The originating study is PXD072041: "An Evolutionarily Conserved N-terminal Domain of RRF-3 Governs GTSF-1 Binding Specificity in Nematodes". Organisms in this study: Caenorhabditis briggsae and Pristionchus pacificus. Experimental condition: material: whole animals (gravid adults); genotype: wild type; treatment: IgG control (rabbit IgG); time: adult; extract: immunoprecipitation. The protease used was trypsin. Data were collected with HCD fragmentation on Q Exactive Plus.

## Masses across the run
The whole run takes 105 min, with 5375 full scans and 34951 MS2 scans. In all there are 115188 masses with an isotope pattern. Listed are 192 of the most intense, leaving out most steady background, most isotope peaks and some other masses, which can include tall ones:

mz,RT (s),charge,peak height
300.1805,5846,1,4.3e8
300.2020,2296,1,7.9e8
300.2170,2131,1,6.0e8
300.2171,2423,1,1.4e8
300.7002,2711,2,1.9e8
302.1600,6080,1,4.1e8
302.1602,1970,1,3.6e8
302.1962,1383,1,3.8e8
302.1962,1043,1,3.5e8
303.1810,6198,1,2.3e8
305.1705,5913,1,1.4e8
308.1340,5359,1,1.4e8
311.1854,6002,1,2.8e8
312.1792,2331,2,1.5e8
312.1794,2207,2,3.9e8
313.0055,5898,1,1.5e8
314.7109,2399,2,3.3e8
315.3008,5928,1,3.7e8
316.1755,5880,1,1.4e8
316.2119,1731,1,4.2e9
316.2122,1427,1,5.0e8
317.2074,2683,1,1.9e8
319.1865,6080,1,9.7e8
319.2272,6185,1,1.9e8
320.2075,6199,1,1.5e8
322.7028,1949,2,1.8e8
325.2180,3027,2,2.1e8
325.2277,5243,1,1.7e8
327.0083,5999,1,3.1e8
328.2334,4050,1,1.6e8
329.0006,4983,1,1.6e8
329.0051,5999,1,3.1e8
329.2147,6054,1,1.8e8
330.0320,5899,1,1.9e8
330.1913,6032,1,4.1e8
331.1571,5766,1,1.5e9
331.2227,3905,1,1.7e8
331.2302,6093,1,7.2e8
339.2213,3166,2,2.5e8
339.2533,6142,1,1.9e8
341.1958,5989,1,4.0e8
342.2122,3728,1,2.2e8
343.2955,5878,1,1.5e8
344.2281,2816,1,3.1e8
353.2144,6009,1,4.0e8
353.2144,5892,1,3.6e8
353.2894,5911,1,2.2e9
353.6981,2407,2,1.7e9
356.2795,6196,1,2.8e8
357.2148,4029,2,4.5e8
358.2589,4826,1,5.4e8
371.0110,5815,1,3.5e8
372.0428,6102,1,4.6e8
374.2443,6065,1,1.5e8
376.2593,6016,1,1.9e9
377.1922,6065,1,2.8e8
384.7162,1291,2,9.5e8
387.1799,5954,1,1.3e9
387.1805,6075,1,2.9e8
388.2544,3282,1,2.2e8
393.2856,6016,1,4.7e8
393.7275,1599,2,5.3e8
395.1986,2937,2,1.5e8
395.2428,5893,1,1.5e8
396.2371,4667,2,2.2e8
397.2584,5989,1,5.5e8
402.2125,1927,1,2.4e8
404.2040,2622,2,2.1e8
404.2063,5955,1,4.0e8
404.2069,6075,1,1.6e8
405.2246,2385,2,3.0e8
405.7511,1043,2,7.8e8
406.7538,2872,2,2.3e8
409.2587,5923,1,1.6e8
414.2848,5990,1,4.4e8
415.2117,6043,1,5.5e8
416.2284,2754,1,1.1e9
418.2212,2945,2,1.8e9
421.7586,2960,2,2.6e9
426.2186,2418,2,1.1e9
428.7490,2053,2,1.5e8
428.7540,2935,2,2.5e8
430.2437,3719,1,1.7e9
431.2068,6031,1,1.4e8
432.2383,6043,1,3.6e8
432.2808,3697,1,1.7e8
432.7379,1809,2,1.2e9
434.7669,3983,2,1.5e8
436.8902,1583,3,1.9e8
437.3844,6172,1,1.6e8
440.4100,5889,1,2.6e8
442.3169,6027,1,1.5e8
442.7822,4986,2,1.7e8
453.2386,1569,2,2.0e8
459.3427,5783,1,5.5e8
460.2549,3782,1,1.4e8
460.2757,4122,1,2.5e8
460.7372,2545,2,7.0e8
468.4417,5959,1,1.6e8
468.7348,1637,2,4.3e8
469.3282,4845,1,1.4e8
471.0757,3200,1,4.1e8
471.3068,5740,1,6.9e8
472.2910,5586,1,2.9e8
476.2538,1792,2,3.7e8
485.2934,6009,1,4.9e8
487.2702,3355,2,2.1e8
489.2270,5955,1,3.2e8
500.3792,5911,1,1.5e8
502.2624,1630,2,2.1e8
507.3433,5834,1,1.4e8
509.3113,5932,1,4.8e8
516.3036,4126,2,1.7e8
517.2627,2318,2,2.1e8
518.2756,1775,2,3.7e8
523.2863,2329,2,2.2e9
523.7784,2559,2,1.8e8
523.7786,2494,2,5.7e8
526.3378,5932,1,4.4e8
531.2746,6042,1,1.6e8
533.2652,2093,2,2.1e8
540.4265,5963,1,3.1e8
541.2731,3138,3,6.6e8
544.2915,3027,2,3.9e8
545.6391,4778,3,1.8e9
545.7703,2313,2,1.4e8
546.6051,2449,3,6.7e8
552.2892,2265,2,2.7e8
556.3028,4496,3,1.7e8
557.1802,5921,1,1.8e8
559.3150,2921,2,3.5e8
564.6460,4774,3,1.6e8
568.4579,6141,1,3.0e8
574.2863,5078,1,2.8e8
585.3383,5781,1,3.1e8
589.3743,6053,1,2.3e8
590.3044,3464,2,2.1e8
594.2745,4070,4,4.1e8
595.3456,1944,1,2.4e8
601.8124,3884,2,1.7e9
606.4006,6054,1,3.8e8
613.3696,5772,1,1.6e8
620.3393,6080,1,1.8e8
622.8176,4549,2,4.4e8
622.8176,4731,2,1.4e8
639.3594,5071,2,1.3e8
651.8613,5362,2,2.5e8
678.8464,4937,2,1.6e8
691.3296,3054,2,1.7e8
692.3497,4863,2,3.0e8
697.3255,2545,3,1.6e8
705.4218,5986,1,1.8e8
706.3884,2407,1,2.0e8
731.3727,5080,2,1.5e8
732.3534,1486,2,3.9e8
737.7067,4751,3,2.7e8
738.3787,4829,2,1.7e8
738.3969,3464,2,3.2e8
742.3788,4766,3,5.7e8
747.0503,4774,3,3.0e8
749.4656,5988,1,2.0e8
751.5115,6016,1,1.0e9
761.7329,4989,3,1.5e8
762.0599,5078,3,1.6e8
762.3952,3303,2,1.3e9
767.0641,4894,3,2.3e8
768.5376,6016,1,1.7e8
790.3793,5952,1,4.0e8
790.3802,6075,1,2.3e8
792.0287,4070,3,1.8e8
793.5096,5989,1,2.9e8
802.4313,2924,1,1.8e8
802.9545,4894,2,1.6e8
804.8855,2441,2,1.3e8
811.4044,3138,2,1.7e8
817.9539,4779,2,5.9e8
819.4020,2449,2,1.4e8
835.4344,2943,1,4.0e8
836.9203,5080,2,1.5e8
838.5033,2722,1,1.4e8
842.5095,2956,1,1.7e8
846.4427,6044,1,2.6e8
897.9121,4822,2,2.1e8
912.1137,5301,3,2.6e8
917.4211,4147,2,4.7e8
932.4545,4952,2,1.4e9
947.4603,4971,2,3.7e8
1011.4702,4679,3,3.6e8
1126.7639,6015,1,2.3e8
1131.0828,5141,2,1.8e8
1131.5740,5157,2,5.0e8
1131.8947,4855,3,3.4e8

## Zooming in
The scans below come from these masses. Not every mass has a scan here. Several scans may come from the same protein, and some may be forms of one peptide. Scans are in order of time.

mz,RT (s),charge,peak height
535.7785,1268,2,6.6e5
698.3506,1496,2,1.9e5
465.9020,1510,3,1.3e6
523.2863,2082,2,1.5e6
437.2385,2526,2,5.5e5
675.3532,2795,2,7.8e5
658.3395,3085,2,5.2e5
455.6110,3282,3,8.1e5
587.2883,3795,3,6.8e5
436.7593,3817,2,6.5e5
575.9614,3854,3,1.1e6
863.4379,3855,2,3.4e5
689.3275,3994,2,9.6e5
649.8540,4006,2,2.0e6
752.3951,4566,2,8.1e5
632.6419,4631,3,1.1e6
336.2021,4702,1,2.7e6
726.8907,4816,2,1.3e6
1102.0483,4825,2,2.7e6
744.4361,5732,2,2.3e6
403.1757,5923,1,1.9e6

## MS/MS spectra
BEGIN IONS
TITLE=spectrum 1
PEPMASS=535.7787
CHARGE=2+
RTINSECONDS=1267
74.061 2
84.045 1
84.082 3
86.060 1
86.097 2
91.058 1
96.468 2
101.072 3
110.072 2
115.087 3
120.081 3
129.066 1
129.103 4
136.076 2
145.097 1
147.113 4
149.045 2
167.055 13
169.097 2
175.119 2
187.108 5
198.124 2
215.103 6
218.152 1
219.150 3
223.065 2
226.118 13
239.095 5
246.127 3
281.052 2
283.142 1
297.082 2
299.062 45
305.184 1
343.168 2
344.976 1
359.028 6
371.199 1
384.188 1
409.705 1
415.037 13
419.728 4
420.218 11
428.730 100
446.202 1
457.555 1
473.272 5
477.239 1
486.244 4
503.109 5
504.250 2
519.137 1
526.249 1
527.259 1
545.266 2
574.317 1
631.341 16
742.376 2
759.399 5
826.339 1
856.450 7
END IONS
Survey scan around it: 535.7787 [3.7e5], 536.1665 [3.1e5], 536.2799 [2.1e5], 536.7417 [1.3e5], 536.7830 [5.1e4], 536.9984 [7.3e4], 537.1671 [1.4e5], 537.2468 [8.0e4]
Potential peptides:
- VDPQGTPASAK (firm, 99%)
Fragment matches: 74.06 [T immonium], 84.05 [Q-NH3 immonium], 84.08 [K-NH3 immonium], 101.07 [Q immonium], 129.10 [y1-H2O], 147.11 [y1], 169.10 [int PA], 187.11 [a2], 198.12 [int PQ-CO], 215.10 [b2], 218.15 [y2], 226.12 [int PQ], 283.14 [int PQG], 305.18 [y3], 371.20 [y8-H2O++], 384.19 [int PQGT], 419.73 [y9-H2O++], 420.22 [y9-NH3++], 428.73 [y9++], 473.27 [y5], 477.24 [y10-H2O++], 486.24 [y10++], 527.26 [precursor-NH3++], 574.32 [y6], 631.34 [y7], 742.38 [y8-NH3], 759.40 [y8], 856.45 [y9]

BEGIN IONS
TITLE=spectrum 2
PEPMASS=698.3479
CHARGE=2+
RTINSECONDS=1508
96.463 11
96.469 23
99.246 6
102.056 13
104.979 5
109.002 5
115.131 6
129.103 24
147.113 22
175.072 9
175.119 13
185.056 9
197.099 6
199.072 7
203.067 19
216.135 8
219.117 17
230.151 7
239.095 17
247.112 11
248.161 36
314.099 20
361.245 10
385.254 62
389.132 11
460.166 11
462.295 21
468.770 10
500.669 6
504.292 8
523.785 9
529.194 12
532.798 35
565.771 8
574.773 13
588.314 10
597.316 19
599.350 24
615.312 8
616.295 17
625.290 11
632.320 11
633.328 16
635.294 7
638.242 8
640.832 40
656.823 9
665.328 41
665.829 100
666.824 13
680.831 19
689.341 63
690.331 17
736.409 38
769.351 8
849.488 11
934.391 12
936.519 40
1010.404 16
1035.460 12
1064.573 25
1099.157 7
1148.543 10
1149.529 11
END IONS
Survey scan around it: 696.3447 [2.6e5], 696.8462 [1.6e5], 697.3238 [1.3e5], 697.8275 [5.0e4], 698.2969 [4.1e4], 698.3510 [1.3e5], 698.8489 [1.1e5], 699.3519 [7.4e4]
Potential peptides:
- DSEGASIHHTLTK (firm, 99%)
Fragment matches: 102.06 [E immonium], 129.10 [y1-H2O], 147.11 [y1], 175.07 [a2], 185.06 [b2-H2O], 203.07 [b2], 230.15 [y2-H2O], 248.16 [y2], 314.10 [b3-H2O], 361.25 [y3], 389.13 [b4], 460.17 [b5], 462.30 [y4], 468.77 [y8++], 504.29 [y9++], 523.79 [y10-H2O++], 529.19 [b6-H2O], 532.80 [y10++], 565.77 [b11-H2O++], 574.77 [b11++], 588.31 [y11-H2O++], 597.32 [y11++], 599.35 [y5], 616.30 [b12-H2O++], 625.29 [b12++], 632.32 [y12-NH3++], 640.83 [y12++], 689.34 [precursor-H2O++], 736.41 [y6], 849.49 [y7], 934.39 [b9], 936.52 [y8], 1035.46 [b10], 1064.57 [y10], 1148.54 [b11]

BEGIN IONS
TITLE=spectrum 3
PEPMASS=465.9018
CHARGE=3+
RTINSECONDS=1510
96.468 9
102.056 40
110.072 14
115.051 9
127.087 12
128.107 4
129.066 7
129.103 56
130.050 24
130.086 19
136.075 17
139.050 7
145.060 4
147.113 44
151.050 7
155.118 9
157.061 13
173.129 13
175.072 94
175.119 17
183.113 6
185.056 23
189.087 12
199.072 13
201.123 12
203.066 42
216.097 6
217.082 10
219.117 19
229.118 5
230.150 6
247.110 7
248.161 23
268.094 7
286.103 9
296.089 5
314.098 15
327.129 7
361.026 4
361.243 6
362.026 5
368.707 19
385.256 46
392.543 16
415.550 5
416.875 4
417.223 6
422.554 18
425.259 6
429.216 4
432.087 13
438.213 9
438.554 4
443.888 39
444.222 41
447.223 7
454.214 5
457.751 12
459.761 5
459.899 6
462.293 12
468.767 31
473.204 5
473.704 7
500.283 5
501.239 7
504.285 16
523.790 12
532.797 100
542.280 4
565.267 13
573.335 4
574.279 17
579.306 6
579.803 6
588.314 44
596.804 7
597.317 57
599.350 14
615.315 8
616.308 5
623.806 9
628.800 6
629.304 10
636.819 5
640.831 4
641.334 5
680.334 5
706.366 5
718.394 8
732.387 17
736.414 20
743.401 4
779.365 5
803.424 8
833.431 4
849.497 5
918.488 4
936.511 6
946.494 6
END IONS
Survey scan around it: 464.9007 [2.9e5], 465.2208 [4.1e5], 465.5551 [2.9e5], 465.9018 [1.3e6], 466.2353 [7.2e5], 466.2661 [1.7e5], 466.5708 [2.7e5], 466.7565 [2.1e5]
The same neutral mass as scan 2, in a different charge state and at about the same time. Recurring here: scan 2's y5, y6, y7, y8++, y9++, y10++, y11++ and y12++.
Potential peptides:
- DSEGASIHHTLTK (firm, 99%)
Fragment matches: 102.06 [E immonium], 110.07 [H immonium], 129.07 [int GA], 129.10 [y1-H2O], 130.09 [y1-NH3], 147.11 [y1], 173.13 [int SI-CO], 175.07 [a2], 183.11 [int SI-H2O], 185.06 [b2-H2O], 189.09 [int SE-CO], 199.07 [int SE-H2O], 201.12 [int SI], 203.07 [b2], 216.10 [int GAS], 217.08 [int SE], 230.15 [y2-H2O], 248.16 [y2], 314.10 [b3-H2O], 361.24 [y3], 368.71 [y6++], 459.76 [y8-H2O++], 459.90 [precursor-H2O+++], 462.29 [y4], 468.77 [y8++], 504.29 [y9++], 523.79 [y10-H2O++], 532.80 [y10++], 588.31 [y11-H2O++], 597.32 [y11++], 599.35 [y5], 640.83 [y12++], 641.33 [y12++ isotope], 718.39 [y6-H2O], 736.41 [y6], 849.50 [y7]

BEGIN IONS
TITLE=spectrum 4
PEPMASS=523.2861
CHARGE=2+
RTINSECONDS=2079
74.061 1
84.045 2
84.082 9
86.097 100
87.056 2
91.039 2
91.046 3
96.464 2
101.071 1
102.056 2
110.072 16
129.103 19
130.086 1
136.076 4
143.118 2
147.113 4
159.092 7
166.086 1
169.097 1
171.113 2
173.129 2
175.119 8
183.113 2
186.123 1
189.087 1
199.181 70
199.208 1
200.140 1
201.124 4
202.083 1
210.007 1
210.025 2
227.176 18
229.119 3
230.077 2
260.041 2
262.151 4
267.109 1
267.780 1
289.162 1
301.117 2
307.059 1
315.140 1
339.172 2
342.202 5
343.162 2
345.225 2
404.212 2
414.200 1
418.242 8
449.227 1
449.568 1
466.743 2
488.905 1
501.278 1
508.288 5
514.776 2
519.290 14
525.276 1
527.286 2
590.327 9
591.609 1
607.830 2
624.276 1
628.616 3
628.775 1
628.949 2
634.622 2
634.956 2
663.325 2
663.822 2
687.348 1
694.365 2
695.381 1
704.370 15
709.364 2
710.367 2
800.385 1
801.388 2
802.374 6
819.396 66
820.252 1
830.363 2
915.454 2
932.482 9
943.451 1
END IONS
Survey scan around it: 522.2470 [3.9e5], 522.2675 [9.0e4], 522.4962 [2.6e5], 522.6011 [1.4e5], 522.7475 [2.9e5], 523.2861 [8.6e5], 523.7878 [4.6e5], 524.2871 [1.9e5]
Potential peptides:
- IIDNATGVSR (firm, 99%)
Fragment matches: 74.06 [T immonium], 86.10 [L/I immonium], 87.06 [N immonium], 175.12 [y1], 199.18 [a2], 201.12 [int ID-CO], 202.08 [int DN-CO], 227.18 [b2], 229.12 [int ID], 230.08 [int DN], 262.15 [y2], 301.12 [int DNA], 342.20 [b3], 343.16 [int IDN], 414.20 [int IDNA], 418.24 [y4], 466.74 [y9++], 501.28 [y5-H2O], 514.78 [precursor-NH3++], 519.29 [y5], 527.29 [b5], 590.33 [y6], 687.35 [y7-NH3], 704.37 [y7], 801.39 [y8-H2O], 802.37 [y8-NH3], 819.40 [y8], 915.45 [y9-NH3], 932.48 [y9]

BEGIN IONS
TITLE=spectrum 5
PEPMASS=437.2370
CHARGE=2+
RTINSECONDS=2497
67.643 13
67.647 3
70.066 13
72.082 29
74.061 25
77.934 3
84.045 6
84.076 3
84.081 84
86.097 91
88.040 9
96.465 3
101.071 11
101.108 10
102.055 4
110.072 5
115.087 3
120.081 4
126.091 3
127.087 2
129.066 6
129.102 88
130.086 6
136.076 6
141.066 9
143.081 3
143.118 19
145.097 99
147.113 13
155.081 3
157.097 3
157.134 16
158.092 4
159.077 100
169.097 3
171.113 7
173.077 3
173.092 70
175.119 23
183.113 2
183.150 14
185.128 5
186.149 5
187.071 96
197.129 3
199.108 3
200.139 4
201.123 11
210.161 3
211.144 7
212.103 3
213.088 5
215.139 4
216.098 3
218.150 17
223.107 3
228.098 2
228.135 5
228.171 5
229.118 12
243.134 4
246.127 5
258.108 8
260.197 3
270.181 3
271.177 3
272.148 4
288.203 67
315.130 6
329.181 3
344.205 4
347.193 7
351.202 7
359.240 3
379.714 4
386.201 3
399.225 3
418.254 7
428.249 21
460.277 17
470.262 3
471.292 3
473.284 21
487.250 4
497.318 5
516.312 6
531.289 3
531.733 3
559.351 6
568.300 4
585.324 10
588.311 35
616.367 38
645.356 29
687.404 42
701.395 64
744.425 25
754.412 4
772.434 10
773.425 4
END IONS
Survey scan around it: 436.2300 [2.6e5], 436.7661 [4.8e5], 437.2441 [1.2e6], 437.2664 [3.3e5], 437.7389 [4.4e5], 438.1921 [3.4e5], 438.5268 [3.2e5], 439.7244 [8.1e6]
Potential peptides:
- DAAGVLEAK (firm, 99%)
Fragment matches: 72.08 [V immonium], 84.05 [E-H2O immonium], 84.08 [K-NH3 immonium], 86.10 [L/I immonium], 88.04 [a1], 101.11 [K immonium], 102.06 [E immonium], 129.10 [y1-H2O], 130.09 [y1-NH3], 147.11 [y1], 159.08 [a2], 187.07 [b2], 200.14 [y2-H2O], 201.12 [y2-NH3], 218.15 [y2], 228.14 [int AGV], 258.11 [b3], 270.18 [int GVL], 315.13 [b4], 329.18 [y3-H2O], 344.21 [y7++], 347.19 [y3], 399.23 [int GVLE], 460.28 [y4], 559.35 [y5], 616.37 [y6], 687.40 [y7]
Probable co-eluting peptide: KVEIDLR/2 at m/z 436.76, with 175.12 [y1], 228.17 [b2], 288.20 [y2], 516.31 [y4], 585.32 [b5], 645.36 [y5], 744.43 [y6]

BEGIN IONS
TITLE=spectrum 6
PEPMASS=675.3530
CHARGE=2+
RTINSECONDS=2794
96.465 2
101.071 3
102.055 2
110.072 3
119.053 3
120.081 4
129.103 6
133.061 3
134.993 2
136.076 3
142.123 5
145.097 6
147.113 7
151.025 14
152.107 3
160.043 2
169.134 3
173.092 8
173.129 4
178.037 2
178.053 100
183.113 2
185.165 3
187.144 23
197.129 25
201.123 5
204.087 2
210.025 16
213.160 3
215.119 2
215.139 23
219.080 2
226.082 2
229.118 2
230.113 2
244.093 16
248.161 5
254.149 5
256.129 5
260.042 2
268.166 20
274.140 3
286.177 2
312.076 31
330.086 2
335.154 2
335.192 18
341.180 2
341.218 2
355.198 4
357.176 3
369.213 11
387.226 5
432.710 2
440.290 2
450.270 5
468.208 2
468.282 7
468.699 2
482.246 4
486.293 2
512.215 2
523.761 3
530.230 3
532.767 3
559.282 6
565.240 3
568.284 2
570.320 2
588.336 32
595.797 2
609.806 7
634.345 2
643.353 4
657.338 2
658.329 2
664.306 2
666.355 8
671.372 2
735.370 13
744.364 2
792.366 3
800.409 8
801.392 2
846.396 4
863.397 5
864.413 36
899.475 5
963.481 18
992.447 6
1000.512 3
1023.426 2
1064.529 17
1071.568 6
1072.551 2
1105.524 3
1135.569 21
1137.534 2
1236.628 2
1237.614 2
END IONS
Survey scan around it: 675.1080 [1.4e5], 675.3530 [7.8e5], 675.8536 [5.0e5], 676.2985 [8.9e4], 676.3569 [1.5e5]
Potential peptides:
- LTATVEM[+15.9949]PGVSTK (firm, 99%)
Fragment matches: 102.06 [E immonium], 129.10 [y1-H2O], 145.10 [int TA-CO], 147.11 [y1], 173.09 [int TA], 173.13 [int TV-CO], 183.11 [int TV-H2O], 187.14 [a2], 197.13 [b2-H2O], 201.12 [int TV], 215.14 [b2], 229.12 [int VE], 248.16 [y2], 254.15 [int PGV], 256.13 [int TAT-H2O], 268.17 [b3-H2O], 274.14 [int TAT], 286.18 [b3], 335.19 [y3], 341.18 [int PGVS], 369.21 [b4-H2O], 387.23 [b4], 432.71 [y8++], 468.28 [b5-H2O], 482.25 [y9++], 486.29 [b5], 523.76 [y10-H2O++], 532.77 [y10++], 559.28 [y11-H2O++], 568.28 [y11++], 570.32 [y6-H2O], 588.34 [y6], 609.81 [y12-H2O++], 643.35 [precursor-CH4SO++], 666.36 [precursor-H2O++], 671.37 [y7-CH4SO], 735.37 [y7], 744.36 [b7-H2O], 846.40 [y8-H2O], 864.41 [y8], 963.48 [y9], 1064.53 [y10], 1071.57 [y11-CH4SO], 1135.57 [y11], 1236.63 [y12]

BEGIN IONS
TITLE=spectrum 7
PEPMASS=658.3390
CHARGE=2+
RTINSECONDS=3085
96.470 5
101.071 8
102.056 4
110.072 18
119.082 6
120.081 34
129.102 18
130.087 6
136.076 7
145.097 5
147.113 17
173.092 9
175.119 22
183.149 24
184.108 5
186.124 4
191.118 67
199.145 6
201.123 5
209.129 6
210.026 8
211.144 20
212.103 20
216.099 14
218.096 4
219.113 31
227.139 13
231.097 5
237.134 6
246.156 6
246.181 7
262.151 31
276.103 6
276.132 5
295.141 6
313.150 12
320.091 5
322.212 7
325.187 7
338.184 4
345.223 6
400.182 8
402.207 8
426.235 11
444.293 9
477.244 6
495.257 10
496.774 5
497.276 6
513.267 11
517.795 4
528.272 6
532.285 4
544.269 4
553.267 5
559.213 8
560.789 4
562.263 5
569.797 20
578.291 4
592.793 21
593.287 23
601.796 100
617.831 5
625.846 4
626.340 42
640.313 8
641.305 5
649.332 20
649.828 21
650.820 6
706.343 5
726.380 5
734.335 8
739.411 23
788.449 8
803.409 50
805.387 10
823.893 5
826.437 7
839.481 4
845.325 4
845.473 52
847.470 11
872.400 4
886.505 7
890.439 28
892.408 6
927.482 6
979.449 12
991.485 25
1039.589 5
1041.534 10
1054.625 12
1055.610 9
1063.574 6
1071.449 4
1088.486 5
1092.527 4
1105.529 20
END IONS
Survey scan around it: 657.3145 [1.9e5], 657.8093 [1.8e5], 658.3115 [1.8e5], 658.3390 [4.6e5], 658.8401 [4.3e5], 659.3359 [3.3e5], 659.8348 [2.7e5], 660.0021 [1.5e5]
Potential peptides:
- LPNTSPM[+15.9949]DVVAR (firm, 99%)
Fragment matches: 175.12 [y1], 183.15 [a2], 211.14 [b2], 246.16 [y2], 295.14 [int PNT-H2O], 313.15 [int PNT], 325.19 [b3], 345.22 [y3], 400.18 [int PNTS], 402.21 [y7++], 426.24 [b4], 444.29 [y4], 495.26 [b5-H2O], 513.27 [b5], 544.27 [y10-H2O++], 553.27 [y10++], 569.80 [y11-CH4SO++], 592.79 [y11-H2O++], 593.29 [b6-NH3], 601.80 [y11++], 626.34 [precursor-CH4SO++], 649.33 [precursor-H2O++], 649.83 [precursor-NH3++], 739.41 [y7-CH4SO], 803.41 [y7], 826.44 [y8-CH4SO], 890.44 [y8], 991.49 [y9], 1041.53 [y10-CH4SO], 1105.53 [y10]

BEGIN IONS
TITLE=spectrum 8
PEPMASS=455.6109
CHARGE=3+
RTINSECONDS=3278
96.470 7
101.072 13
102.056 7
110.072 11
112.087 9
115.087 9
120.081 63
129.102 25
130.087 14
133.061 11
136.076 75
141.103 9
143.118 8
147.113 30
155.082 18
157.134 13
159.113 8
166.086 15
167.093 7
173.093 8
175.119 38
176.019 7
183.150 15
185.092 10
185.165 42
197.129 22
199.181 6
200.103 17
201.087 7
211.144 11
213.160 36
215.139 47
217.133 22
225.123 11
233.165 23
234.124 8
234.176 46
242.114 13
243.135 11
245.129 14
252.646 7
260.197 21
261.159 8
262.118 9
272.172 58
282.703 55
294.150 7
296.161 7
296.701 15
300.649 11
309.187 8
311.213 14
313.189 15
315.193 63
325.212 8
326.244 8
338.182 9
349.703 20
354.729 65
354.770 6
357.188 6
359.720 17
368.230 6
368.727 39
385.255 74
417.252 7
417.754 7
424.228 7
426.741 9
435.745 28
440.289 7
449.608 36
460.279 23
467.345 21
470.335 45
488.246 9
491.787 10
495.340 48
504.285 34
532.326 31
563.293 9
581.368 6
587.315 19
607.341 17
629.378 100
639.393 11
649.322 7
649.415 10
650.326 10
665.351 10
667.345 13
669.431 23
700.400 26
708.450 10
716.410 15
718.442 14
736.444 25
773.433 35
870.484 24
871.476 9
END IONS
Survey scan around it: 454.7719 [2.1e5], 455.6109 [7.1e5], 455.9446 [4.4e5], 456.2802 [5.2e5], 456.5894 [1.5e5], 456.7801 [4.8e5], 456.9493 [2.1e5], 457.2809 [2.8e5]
Potential peptides:
- RKPLPGSPFPLR (firm, 99%)
Fragment matches: 112.09 [R-NH3 immonium], 120.08 [F immonium], 175.12 [y1], 242.11 [int PGS], 296.70 [b5++], 315.19 [y5++], 325.21 [b6++], 349.70 [y6-H2O++], 359.72 [b7-H2O++], 368.23 [y3-NH3], 368.73 [b7++], 385.26 [y3], 417.25 [b8++], 417.75 [b8++ isotope], 426.74 [y8-H2O++], 435.75 [y8++], 449.61 [precursor-H2O+++], 467.35 [a4], 495.34 [b4], 532.33 [y4], 629.38 [y5], 649.42 [b6], 708.45 [a7], 716.41 [y6], 718.44 [b7-H2O], 736.44 [b7], 773.43 [y7], 870.48 [y8]

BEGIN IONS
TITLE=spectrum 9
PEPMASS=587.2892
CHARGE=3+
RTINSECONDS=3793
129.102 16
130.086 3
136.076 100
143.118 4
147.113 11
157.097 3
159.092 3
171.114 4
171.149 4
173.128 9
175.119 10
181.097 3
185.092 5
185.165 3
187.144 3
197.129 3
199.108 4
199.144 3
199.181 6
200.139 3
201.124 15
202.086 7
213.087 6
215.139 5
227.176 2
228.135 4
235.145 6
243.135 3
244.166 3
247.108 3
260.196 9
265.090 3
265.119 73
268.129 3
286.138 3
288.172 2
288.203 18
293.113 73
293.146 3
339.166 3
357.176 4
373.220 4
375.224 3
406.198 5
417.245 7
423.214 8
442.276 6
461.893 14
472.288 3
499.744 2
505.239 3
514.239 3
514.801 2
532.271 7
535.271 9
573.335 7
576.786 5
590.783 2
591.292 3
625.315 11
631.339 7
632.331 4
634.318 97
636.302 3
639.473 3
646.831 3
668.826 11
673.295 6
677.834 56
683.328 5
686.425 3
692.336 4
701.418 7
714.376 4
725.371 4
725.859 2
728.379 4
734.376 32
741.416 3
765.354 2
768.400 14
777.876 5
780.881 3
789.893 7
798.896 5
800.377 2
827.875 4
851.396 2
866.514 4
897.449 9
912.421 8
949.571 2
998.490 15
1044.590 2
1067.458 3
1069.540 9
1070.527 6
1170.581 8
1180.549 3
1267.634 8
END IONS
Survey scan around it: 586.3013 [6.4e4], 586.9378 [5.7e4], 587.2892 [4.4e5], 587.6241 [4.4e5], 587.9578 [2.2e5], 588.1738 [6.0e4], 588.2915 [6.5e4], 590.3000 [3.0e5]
Potential peptides:
- YEISPTATEHVDELR (firm, 99%)
Fragment matches: 136.08 [Y immonium], 157.10 [int SP-CO], 171.11 [int PT-CO], 173.13 [int IS-CO], 175.12 [y1], 181.10 [int PT-H2O], 185.09 [int SP], 199.11 [int PT], 201.12 [int IS], 215.14 [int EI-CO], 243.14 [int EI], 265.12 [a2], 268.13 [int SPT-H2O], 286.14 [int SPT], 288.20 [y2], 293.11 [b2], 357.18 [int SPTA], 406.20 [b3], 417.25 [y3], 499.74 [y8++], 532.27 [y4], 535.27 [y9++], 576.79 [y10-H2O++], 625.32 [y11-H2O++], 631.34 [y5], 634.32 [y11++], 668.83 [y12-H2O++], 677.83 [y12++], 725.37 [y13-H2O++], 725.86 [y13-NH3++], 734.38 [y13++], 768.40 [y6], 789.89 [y14-H2O++], 798.90 [y14++], 897.45 [y7], 998.49 [y8], 1170.58 [y10], 1267.63 [y11]

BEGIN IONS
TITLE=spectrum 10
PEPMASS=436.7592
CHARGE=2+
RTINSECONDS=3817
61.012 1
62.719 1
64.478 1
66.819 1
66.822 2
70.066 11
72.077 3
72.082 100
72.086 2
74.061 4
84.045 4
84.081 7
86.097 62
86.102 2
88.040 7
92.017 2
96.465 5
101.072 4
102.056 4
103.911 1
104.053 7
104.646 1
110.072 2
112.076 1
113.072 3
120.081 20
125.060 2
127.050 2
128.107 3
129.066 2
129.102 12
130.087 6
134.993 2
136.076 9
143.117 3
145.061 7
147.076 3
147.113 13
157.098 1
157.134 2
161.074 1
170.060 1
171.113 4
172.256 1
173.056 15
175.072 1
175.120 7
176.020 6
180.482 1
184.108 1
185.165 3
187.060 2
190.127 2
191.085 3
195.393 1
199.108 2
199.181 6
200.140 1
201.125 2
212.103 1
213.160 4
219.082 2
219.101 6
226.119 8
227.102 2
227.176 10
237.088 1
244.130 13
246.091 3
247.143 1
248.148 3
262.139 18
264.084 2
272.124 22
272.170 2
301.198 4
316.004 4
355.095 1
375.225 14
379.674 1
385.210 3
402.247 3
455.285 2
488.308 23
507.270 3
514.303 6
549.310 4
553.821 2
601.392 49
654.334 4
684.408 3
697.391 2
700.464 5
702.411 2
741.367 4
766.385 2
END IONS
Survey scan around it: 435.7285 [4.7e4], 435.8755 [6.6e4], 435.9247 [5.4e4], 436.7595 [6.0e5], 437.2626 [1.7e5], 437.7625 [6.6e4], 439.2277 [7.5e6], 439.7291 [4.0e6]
Potential peptides:
- DGVILIDK (firm, 99%)
Fragment matches: 72.08 [V immonium], 84.08 [K-NH3 immonium], 86.10 [L/I immonium], 88.04 [a1], 129.10 [y1-H2O], 130.09 [y1-NH3], 145.06 [a2], 147.11 [y1], 157.10 [int GV], 173.06 [b2], 185.17 [int VI-CO], 199.18 [int IL-CO], 213.16 [int VI], 227.18 [int IL], 244.13 [a3], 262.14 [y2], 272.12 [b3], 301.20 [y5++], 375.23 [y3], 385.21 [b4], 455.29 [int ILID], 488.31 [y4], 601.39 [y5], 700.46 [y6]

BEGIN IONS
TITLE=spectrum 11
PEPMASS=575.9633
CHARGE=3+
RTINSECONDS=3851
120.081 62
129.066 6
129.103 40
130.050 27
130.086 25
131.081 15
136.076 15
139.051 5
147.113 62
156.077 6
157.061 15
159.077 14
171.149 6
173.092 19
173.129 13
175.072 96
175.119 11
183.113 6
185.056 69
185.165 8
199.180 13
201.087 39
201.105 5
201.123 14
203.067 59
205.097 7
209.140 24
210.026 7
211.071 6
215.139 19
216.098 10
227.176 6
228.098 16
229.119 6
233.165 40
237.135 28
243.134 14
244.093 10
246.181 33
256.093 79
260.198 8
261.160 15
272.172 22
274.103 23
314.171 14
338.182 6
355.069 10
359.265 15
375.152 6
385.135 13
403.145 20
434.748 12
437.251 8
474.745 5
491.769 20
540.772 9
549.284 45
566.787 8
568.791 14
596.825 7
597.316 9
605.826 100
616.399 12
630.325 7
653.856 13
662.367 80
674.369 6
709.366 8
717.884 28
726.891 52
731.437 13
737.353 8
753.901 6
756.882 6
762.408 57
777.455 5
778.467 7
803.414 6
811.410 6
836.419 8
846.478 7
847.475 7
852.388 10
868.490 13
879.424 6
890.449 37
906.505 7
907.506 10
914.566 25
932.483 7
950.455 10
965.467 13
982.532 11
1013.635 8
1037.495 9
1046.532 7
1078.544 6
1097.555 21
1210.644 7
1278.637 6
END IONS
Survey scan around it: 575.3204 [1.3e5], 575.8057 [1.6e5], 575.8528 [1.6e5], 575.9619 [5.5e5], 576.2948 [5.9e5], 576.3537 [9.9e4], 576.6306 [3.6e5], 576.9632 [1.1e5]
Potential peptides:
- DSAEIIDNHDGTVLVK (firm, 99%)
Fragment matches: 129.10 [y1-H2O], 130.09 [y1-NH3], 131.08 [int SA-CO], 147.11 [y1], 159.08 [int SA], 173.09 [int AE-CO], 173.13 [int TV-CO], 175.07 [a2], 183.11 [int TV-H2O], 185.06 [b2-H2O], 199.18 [int II-CO], 201.09 [int AE], 201.12 [int TV], 203.07 [b2], 215.14 [int EI-CO], 227.18 [int II], 229.12 [int ID], 243.13 [int EI], 246.18 [y2], 256.09 [b3-H2O], 274.10 [b3], 314.17 [int AEI], 359.27 [y3], 375.15 [a4], 385.14 [b4-H2O], 403.15 [b4], 434.75 [y8++], 491.77 [y9++], 540.77 [y10-NH3++], 549.28 [y10++], 596.83 [y11-H2O++], 597.32 [y11-NH3++], 605.83 [y11++], 616.40 [y6], 653.86 [y12-NH3++], 662.37 [y12++], 717.88 [y13-H2O++], 726.89 [y13++], 731.44 [y7], 753.90 [y14-NH3++], 762.41 [y14++], 868.49 [y8], 982.53 [y9], 1097.56 [y10], 1210.64 [y11]

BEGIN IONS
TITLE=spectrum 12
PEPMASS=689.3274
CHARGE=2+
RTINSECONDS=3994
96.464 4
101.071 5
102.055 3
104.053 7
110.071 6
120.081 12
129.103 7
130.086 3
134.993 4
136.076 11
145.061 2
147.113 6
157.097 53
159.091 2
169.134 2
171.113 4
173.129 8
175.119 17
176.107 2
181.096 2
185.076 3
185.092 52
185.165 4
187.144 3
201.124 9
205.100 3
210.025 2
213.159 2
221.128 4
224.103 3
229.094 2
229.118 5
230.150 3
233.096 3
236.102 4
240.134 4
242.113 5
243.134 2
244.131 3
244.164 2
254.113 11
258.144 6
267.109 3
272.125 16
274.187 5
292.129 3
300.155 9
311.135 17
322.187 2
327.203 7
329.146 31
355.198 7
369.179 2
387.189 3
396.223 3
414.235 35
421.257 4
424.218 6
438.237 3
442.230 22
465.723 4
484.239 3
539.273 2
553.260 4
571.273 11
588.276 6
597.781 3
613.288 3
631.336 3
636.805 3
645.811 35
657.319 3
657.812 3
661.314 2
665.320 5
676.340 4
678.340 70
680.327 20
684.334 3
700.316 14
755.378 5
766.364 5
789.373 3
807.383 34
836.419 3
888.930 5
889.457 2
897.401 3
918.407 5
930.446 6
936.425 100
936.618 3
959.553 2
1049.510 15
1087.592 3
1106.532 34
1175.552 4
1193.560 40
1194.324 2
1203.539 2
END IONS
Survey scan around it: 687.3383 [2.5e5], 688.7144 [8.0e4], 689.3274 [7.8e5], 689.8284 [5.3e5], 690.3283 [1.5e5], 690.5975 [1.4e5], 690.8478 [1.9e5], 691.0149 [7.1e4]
Potential peptides:
- SPSGIEEPC[+57.0215]FVR (firm, 99%)
Fragment matches: 102.06 [E immonium], 120.08 [F immonium], 145.06 [int SG], 157.10 [a2], 171.11 [int GI], 175.12 [y1], 185.09 [b2], 224.10 [int PSG-H2O], 240.13 [int SGI-H2O], 242.11 [int PSG], 243.13 [int IE], 244.13 [a3], 254.11 [b3-H2O], 258.14 [int SGI], 272.13 [b3], 274.19 [y2], 300.16 [int GIE], 311.14 [b4-H2O], 329.15 [b4], 355.20 [int PSGI], 387.19 [int SGIE], 414.24 [a5], 421.26 [y3], 424.22 [b5-H2O], 442.23 [b5], 484.24 [int PSGIE], 553.26 [b6-H2O], 571.27 [b6], 588.28 [y10-H2O++], 613.29 [int PSGIEE], 636.81 [y11-H2O++], 645.81 [y11++], 661.31 [y5-NH3], 678.34 [y5], 680.33 [precursor-H2O++], 700.32 [b7], 789.37 [y6-H2O], 807.38 [y6], 918.41 [y7-H2O], 936.43 [y7], 1049.51 [y8], 1106.53 [y9], 1175.55 [y10-H2O], 1193.56 [y10], 1203.54 [b11]

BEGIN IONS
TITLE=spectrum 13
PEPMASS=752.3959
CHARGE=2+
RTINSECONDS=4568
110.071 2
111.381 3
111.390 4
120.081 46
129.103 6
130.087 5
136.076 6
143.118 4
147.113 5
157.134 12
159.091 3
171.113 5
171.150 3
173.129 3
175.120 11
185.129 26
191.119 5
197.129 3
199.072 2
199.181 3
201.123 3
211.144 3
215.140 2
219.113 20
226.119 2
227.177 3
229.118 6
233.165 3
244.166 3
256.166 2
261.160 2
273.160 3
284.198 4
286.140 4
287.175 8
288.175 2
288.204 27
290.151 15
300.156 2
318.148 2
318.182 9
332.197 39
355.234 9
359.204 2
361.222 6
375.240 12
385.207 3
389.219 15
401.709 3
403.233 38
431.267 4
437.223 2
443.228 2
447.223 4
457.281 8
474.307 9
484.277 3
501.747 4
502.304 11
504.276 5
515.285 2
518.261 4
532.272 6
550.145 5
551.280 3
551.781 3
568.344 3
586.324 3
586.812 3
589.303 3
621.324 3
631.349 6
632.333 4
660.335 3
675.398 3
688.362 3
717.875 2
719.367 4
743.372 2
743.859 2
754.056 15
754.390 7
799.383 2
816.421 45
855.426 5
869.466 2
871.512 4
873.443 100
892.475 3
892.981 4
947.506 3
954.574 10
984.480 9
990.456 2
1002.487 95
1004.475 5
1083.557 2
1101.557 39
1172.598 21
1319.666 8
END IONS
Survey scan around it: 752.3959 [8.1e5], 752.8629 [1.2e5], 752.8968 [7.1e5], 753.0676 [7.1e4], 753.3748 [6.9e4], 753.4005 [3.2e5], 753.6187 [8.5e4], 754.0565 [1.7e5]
Potential peptides:
- LAFAVEGPSQTDIR (firm, 99%)
Fragment matches: 120.08 [F immonium], 143.12 [int AV-CO], 157.13 [a2], 171.11 [int AV], 175.12 [y1], 185.13 [b2], 191.12 [int AF-CO], 201.12 [int VE-CO], 219.11 [int AF], 229.12 [int VE], 286.14 [int VEG], 288.20 [y2], 290.15 [int AFA], 300.16 [int AVE], 318.18 [int FAV], 332.20 [b3], 375.24 [a4], 389.22 [int AFAV], 403.23 [b4], 437.22 [y8++], 447.22 [int FAVE], 474.31 [a5], 501.75 [y9++], 502.30 [b5], 504.28 [y4], 551.28 [y10++], 551.78 [y10++ isotope], 631.35 [b6], 632.33 [y5], 660.34 [y12++], 688.36 [b7], 719.37 [y6], 816.42 [y7], 855.43 [y8-H2O], 873.44 [y8], 984.48 [y9-H2O], 1002.49 [y9], 1083.56 [b11-H2O], 1101.56 [b11], 1172.60 [y11], 1319.67 [y12]

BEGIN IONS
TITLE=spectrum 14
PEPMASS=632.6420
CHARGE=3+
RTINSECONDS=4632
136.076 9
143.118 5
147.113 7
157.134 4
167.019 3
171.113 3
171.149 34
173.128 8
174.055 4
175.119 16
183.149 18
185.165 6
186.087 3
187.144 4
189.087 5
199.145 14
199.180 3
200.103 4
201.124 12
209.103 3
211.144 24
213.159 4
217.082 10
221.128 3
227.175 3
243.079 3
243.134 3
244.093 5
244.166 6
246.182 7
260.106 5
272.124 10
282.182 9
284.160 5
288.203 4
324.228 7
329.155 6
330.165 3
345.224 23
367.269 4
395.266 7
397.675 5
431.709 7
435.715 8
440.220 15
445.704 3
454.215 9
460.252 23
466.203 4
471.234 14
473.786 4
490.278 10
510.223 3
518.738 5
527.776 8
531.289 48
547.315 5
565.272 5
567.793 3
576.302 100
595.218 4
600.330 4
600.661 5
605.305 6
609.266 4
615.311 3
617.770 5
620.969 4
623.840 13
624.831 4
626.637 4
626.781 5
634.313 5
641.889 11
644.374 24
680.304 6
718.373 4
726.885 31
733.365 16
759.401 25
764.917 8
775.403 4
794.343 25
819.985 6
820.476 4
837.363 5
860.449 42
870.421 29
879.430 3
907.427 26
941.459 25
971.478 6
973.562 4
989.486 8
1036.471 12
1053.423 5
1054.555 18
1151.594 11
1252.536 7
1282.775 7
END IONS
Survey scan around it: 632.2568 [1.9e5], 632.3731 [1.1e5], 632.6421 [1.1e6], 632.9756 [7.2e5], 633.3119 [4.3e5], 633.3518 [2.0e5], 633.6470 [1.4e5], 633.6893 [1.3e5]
Potential peptides:
- AQEHVDNLETDLADGLR (firm, 99%)
Fragment matches: 175.12 [y1], 200.10 [b2], 244.09 [int ADG], 288.20 [y2], 330.17 [int TDL], 345.22 [y3], 397.68 [b7++], 445.70 [b8-NH3++], 454.22 [b8++], 460.25 [y4], 466.20 [b4], 510.22 [b9-NH3++], 518.74 [b9++], 531.29 [y5], 565.27 [b5], 617.77 [b11-H2O++], 626.64 [precursor-H2O+++], 626.78 [b11++], 644.37 [y6], 680.30 [b6], 759.40 [y7], 794.34 [b7], 860.45 [y8], 879.43 [a8], 907.43 [b8], 971.48 [y9-H2O], 989.49 [y9], 1036.47 [b9], 1252.54 [b11]

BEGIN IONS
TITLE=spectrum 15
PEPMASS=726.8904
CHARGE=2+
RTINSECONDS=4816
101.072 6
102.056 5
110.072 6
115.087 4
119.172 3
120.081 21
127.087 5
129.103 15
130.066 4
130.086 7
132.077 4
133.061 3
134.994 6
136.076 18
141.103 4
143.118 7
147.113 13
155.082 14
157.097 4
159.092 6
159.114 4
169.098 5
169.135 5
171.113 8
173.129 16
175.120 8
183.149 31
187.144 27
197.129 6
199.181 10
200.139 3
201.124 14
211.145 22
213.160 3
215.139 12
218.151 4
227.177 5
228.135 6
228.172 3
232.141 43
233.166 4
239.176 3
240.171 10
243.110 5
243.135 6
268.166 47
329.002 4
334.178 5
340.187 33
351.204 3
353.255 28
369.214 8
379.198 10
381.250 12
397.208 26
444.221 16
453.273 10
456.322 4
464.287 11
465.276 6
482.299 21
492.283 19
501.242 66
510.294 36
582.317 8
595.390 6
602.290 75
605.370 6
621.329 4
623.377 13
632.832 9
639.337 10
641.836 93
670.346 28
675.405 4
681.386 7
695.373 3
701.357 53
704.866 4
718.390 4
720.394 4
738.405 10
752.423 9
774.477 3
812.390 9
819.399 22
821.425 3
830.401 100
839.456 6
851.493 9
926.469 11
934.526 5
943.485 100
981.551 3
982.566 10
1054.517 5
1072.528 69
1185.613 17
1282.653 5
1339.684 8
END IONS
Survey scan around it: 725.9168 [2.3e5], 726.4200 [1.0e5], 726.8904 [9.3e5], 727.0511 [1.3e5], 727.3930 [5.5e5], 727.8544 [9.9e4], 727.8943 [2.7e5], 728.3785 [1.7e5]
Potential peptides:
- IGPLEIEVTGPDGR (firm, 99%)
Fragment matches: 102.06 [E immonium], 127.09 [int GP-CO], 143.12 [a2], 155.08 [int GP], 171.11 [b2], 173.13 [int VT-CO], 175.12 [y1], 183.15 [int PL-CO], 201.12 [int VT], 211.15 [int PL], 215.14 [int LE-CO], 232.14 [y2], 240.17 [a3], 243.14 [int LE], 268.17 [b3], 340.19 [int PLE], 353.26 [a4], 381.25 [b4], 397.21 [int GPLE], 444.22 [y4], 453.27 [int PLEI], 482.30 [a5], 492.28 [b5-H2O], 501.24 [y5], 510.29 [b5], 582.32 [int PLEIE], 602.29 [y6], 605.37 [b6-H2O], 623.38 [b6], 632.83 [y12-H2O++], 641.84 [y12++], 670.35 [y13++], 681.39 [int PLEIEV], 701.36 [y7], 752.42 [b7], 812.39 [y8-H2O], 830.40 [y8], 851.49 [b8], 934.53 [b9-H2O], 943.49 [y9], 1054.52 [y10-H2O], 1072.53 [y10], 1185.61 [y11], 1339.68 [y13]

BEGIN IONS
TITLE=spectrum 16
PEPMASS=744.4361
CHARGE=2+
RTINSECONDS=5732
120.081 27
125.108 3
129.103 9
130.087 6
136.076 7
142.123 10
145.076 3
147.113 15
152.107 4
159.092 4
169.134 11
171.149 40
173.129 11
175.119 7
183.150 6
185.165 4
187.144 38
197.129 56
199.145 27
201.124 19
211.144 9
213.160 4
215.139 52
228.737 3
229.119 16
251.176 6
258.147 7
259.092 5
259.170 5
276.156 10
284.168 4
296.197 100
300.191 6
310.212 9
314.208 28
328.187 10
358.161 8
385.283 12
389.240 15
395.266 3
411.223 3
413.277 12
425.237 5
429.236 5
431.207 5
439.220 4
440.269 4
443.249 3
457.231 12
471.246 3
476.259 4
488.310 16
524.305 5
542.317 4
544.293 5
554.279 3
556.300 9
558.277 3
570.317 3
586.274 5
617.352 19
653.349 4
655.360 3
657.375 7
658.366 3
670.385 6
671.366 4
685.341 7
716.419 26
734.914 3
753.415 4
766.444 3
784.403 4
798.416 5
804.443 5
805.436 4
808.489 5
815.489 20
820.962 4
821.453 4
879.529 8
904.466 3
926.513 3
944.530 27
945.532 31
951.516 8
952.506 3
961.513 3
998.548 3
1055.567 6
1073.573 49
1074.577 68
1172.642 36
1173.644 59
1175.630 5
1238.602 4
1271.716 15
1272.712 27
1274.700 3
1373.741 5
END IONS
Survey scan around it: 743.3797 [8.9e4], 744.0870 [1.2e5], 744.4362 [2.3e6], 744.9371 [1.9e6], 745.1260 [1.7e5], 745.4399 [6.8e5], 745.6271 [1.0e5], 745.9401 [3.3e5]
Potential peptides:
- LTVVEEVVEVLEK as its M+2 isotope (good, 90%)
Fragment matches: 129.10 [y1-H2O], 130.09 [y1-NH3], 147.11 [y1], 171.15 [int VV-CO], 173.13 [int TV-CO], 185.17 [int VL-CO], 187.14 [a2], 197.13 [b2-H2O], 199.15 [int VV], 201.12 [int TV], 213.16 [int VL], 215.14 [b2], 229.12 [int VE], 258.15 [y2-H2O], 259.09 [int EE], 276.16 [y2], 296.20 [b3-H2O], 300.19 [int TVV], 314.21 [b3], 328.19 [int VVE], 358.16 [int VEE], 385.28 [a4], 389.24 [y3], 395.27 [b4-H2O], 413.28 [b4], 429.24 [int TVVE], 457.23 [int VVEE], 471.25 [int EVLE], 488.31 [y4], 524.31 [b5-H2O], 542.32 [b5], 617.35 [y5], 653.35 [b6-H2O], 671.37 [b6], 716.42 [y6], 734.91 [precursor-NH3++], 815.49 [y7], 926.51 [y8-H2O], 944.53 [y8], 945.53 [y8 isotope], 998.55 [b9], 1055.57 [y9-H2O], 1073.57 [y9], 1074.58 [y9 isotope], 1172.64 [y10], 1173.64 [y10 isotope], 1271.72 [y11], 1272.71 [y11 isotope]

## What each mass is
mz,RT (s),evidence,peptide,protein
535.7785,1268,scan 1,VDPQGTPASAK,Fln-1 (A0A2A6C239)
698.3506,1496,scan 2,DSEGASIHHTLTK,Fln-1 (A0A2A6C239)
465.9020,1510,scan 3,DSEGASIHHTLTK,Fln-1 (A0A2A6C239)
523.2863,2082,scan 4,IIDNATGVSR,Fln-1 (A0A2A6C239)
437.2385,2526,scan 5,DAAGVLEAK,Fln-1 (A0A2A6C239)
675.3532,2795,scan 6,LTATVEM[+15.9949]PGVSTK,Fln-1 (A0A2A6C239)
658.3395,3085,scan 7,LPNTSPM[+15.9949]DVVAR,Fln-1 (A0A2A6C239)
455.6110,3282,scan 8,RKPLPGSPFPLR,Fln-1 (A0A2A6C239)
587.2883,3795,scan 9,YEISPTATEHVDELR,Fln-1 (A0A2A6C239)
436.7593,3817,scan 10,DGVILIDK,Fln-1 (A0A2A6C239)
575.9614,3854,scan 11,DSAEIIDNHDGTVLVK,Fln-1 (A0A2A6C239)
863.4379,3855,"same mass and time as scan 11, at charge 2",DSAEIIDNHDGTVLVK,Fln-1 (A0A2A6C239)
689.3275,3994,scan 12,SPSGIEEPC[+57.0215]FVR,Fln-1 (A0A2A6C239)
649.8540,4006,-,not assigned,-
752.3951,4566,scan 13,LAFAVEGPSQTDIR,Fln-1 (A0A2A6C239)
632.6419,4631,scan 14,AQEHVDNLETDLADGLR,Fln-1 (A0A2A6C239)
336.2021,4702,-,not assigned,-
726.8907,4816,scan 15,IGPLEIEVTGPDGR,Fln-1 (A0A2A6C239)
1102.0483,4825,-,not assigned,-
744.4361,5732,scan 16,LTVVEEVVEVLEK as its M+2 isotope,Fln-1 (A0A2A6C239)
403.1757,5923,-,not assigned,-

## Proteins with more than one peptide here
- Scans 1, 2, 3, 4, 5, 6, 7, 8, 9, 10, 11, 12, 13, 14, 15 and 16: 15 peptides of Fln-1 (WBGene00111046, A0A2A6C239, Pristionchus pacificus). These scans cover residues 39-55, 289-301, 425-436, 497-506, 587-600, 1127-1137, 1158-1166, 1417-1424, 1430-1443, 1447-1461, 1604-1616, 1669-1697, 1854-1865 and 2033-2044 of its 2510 residues.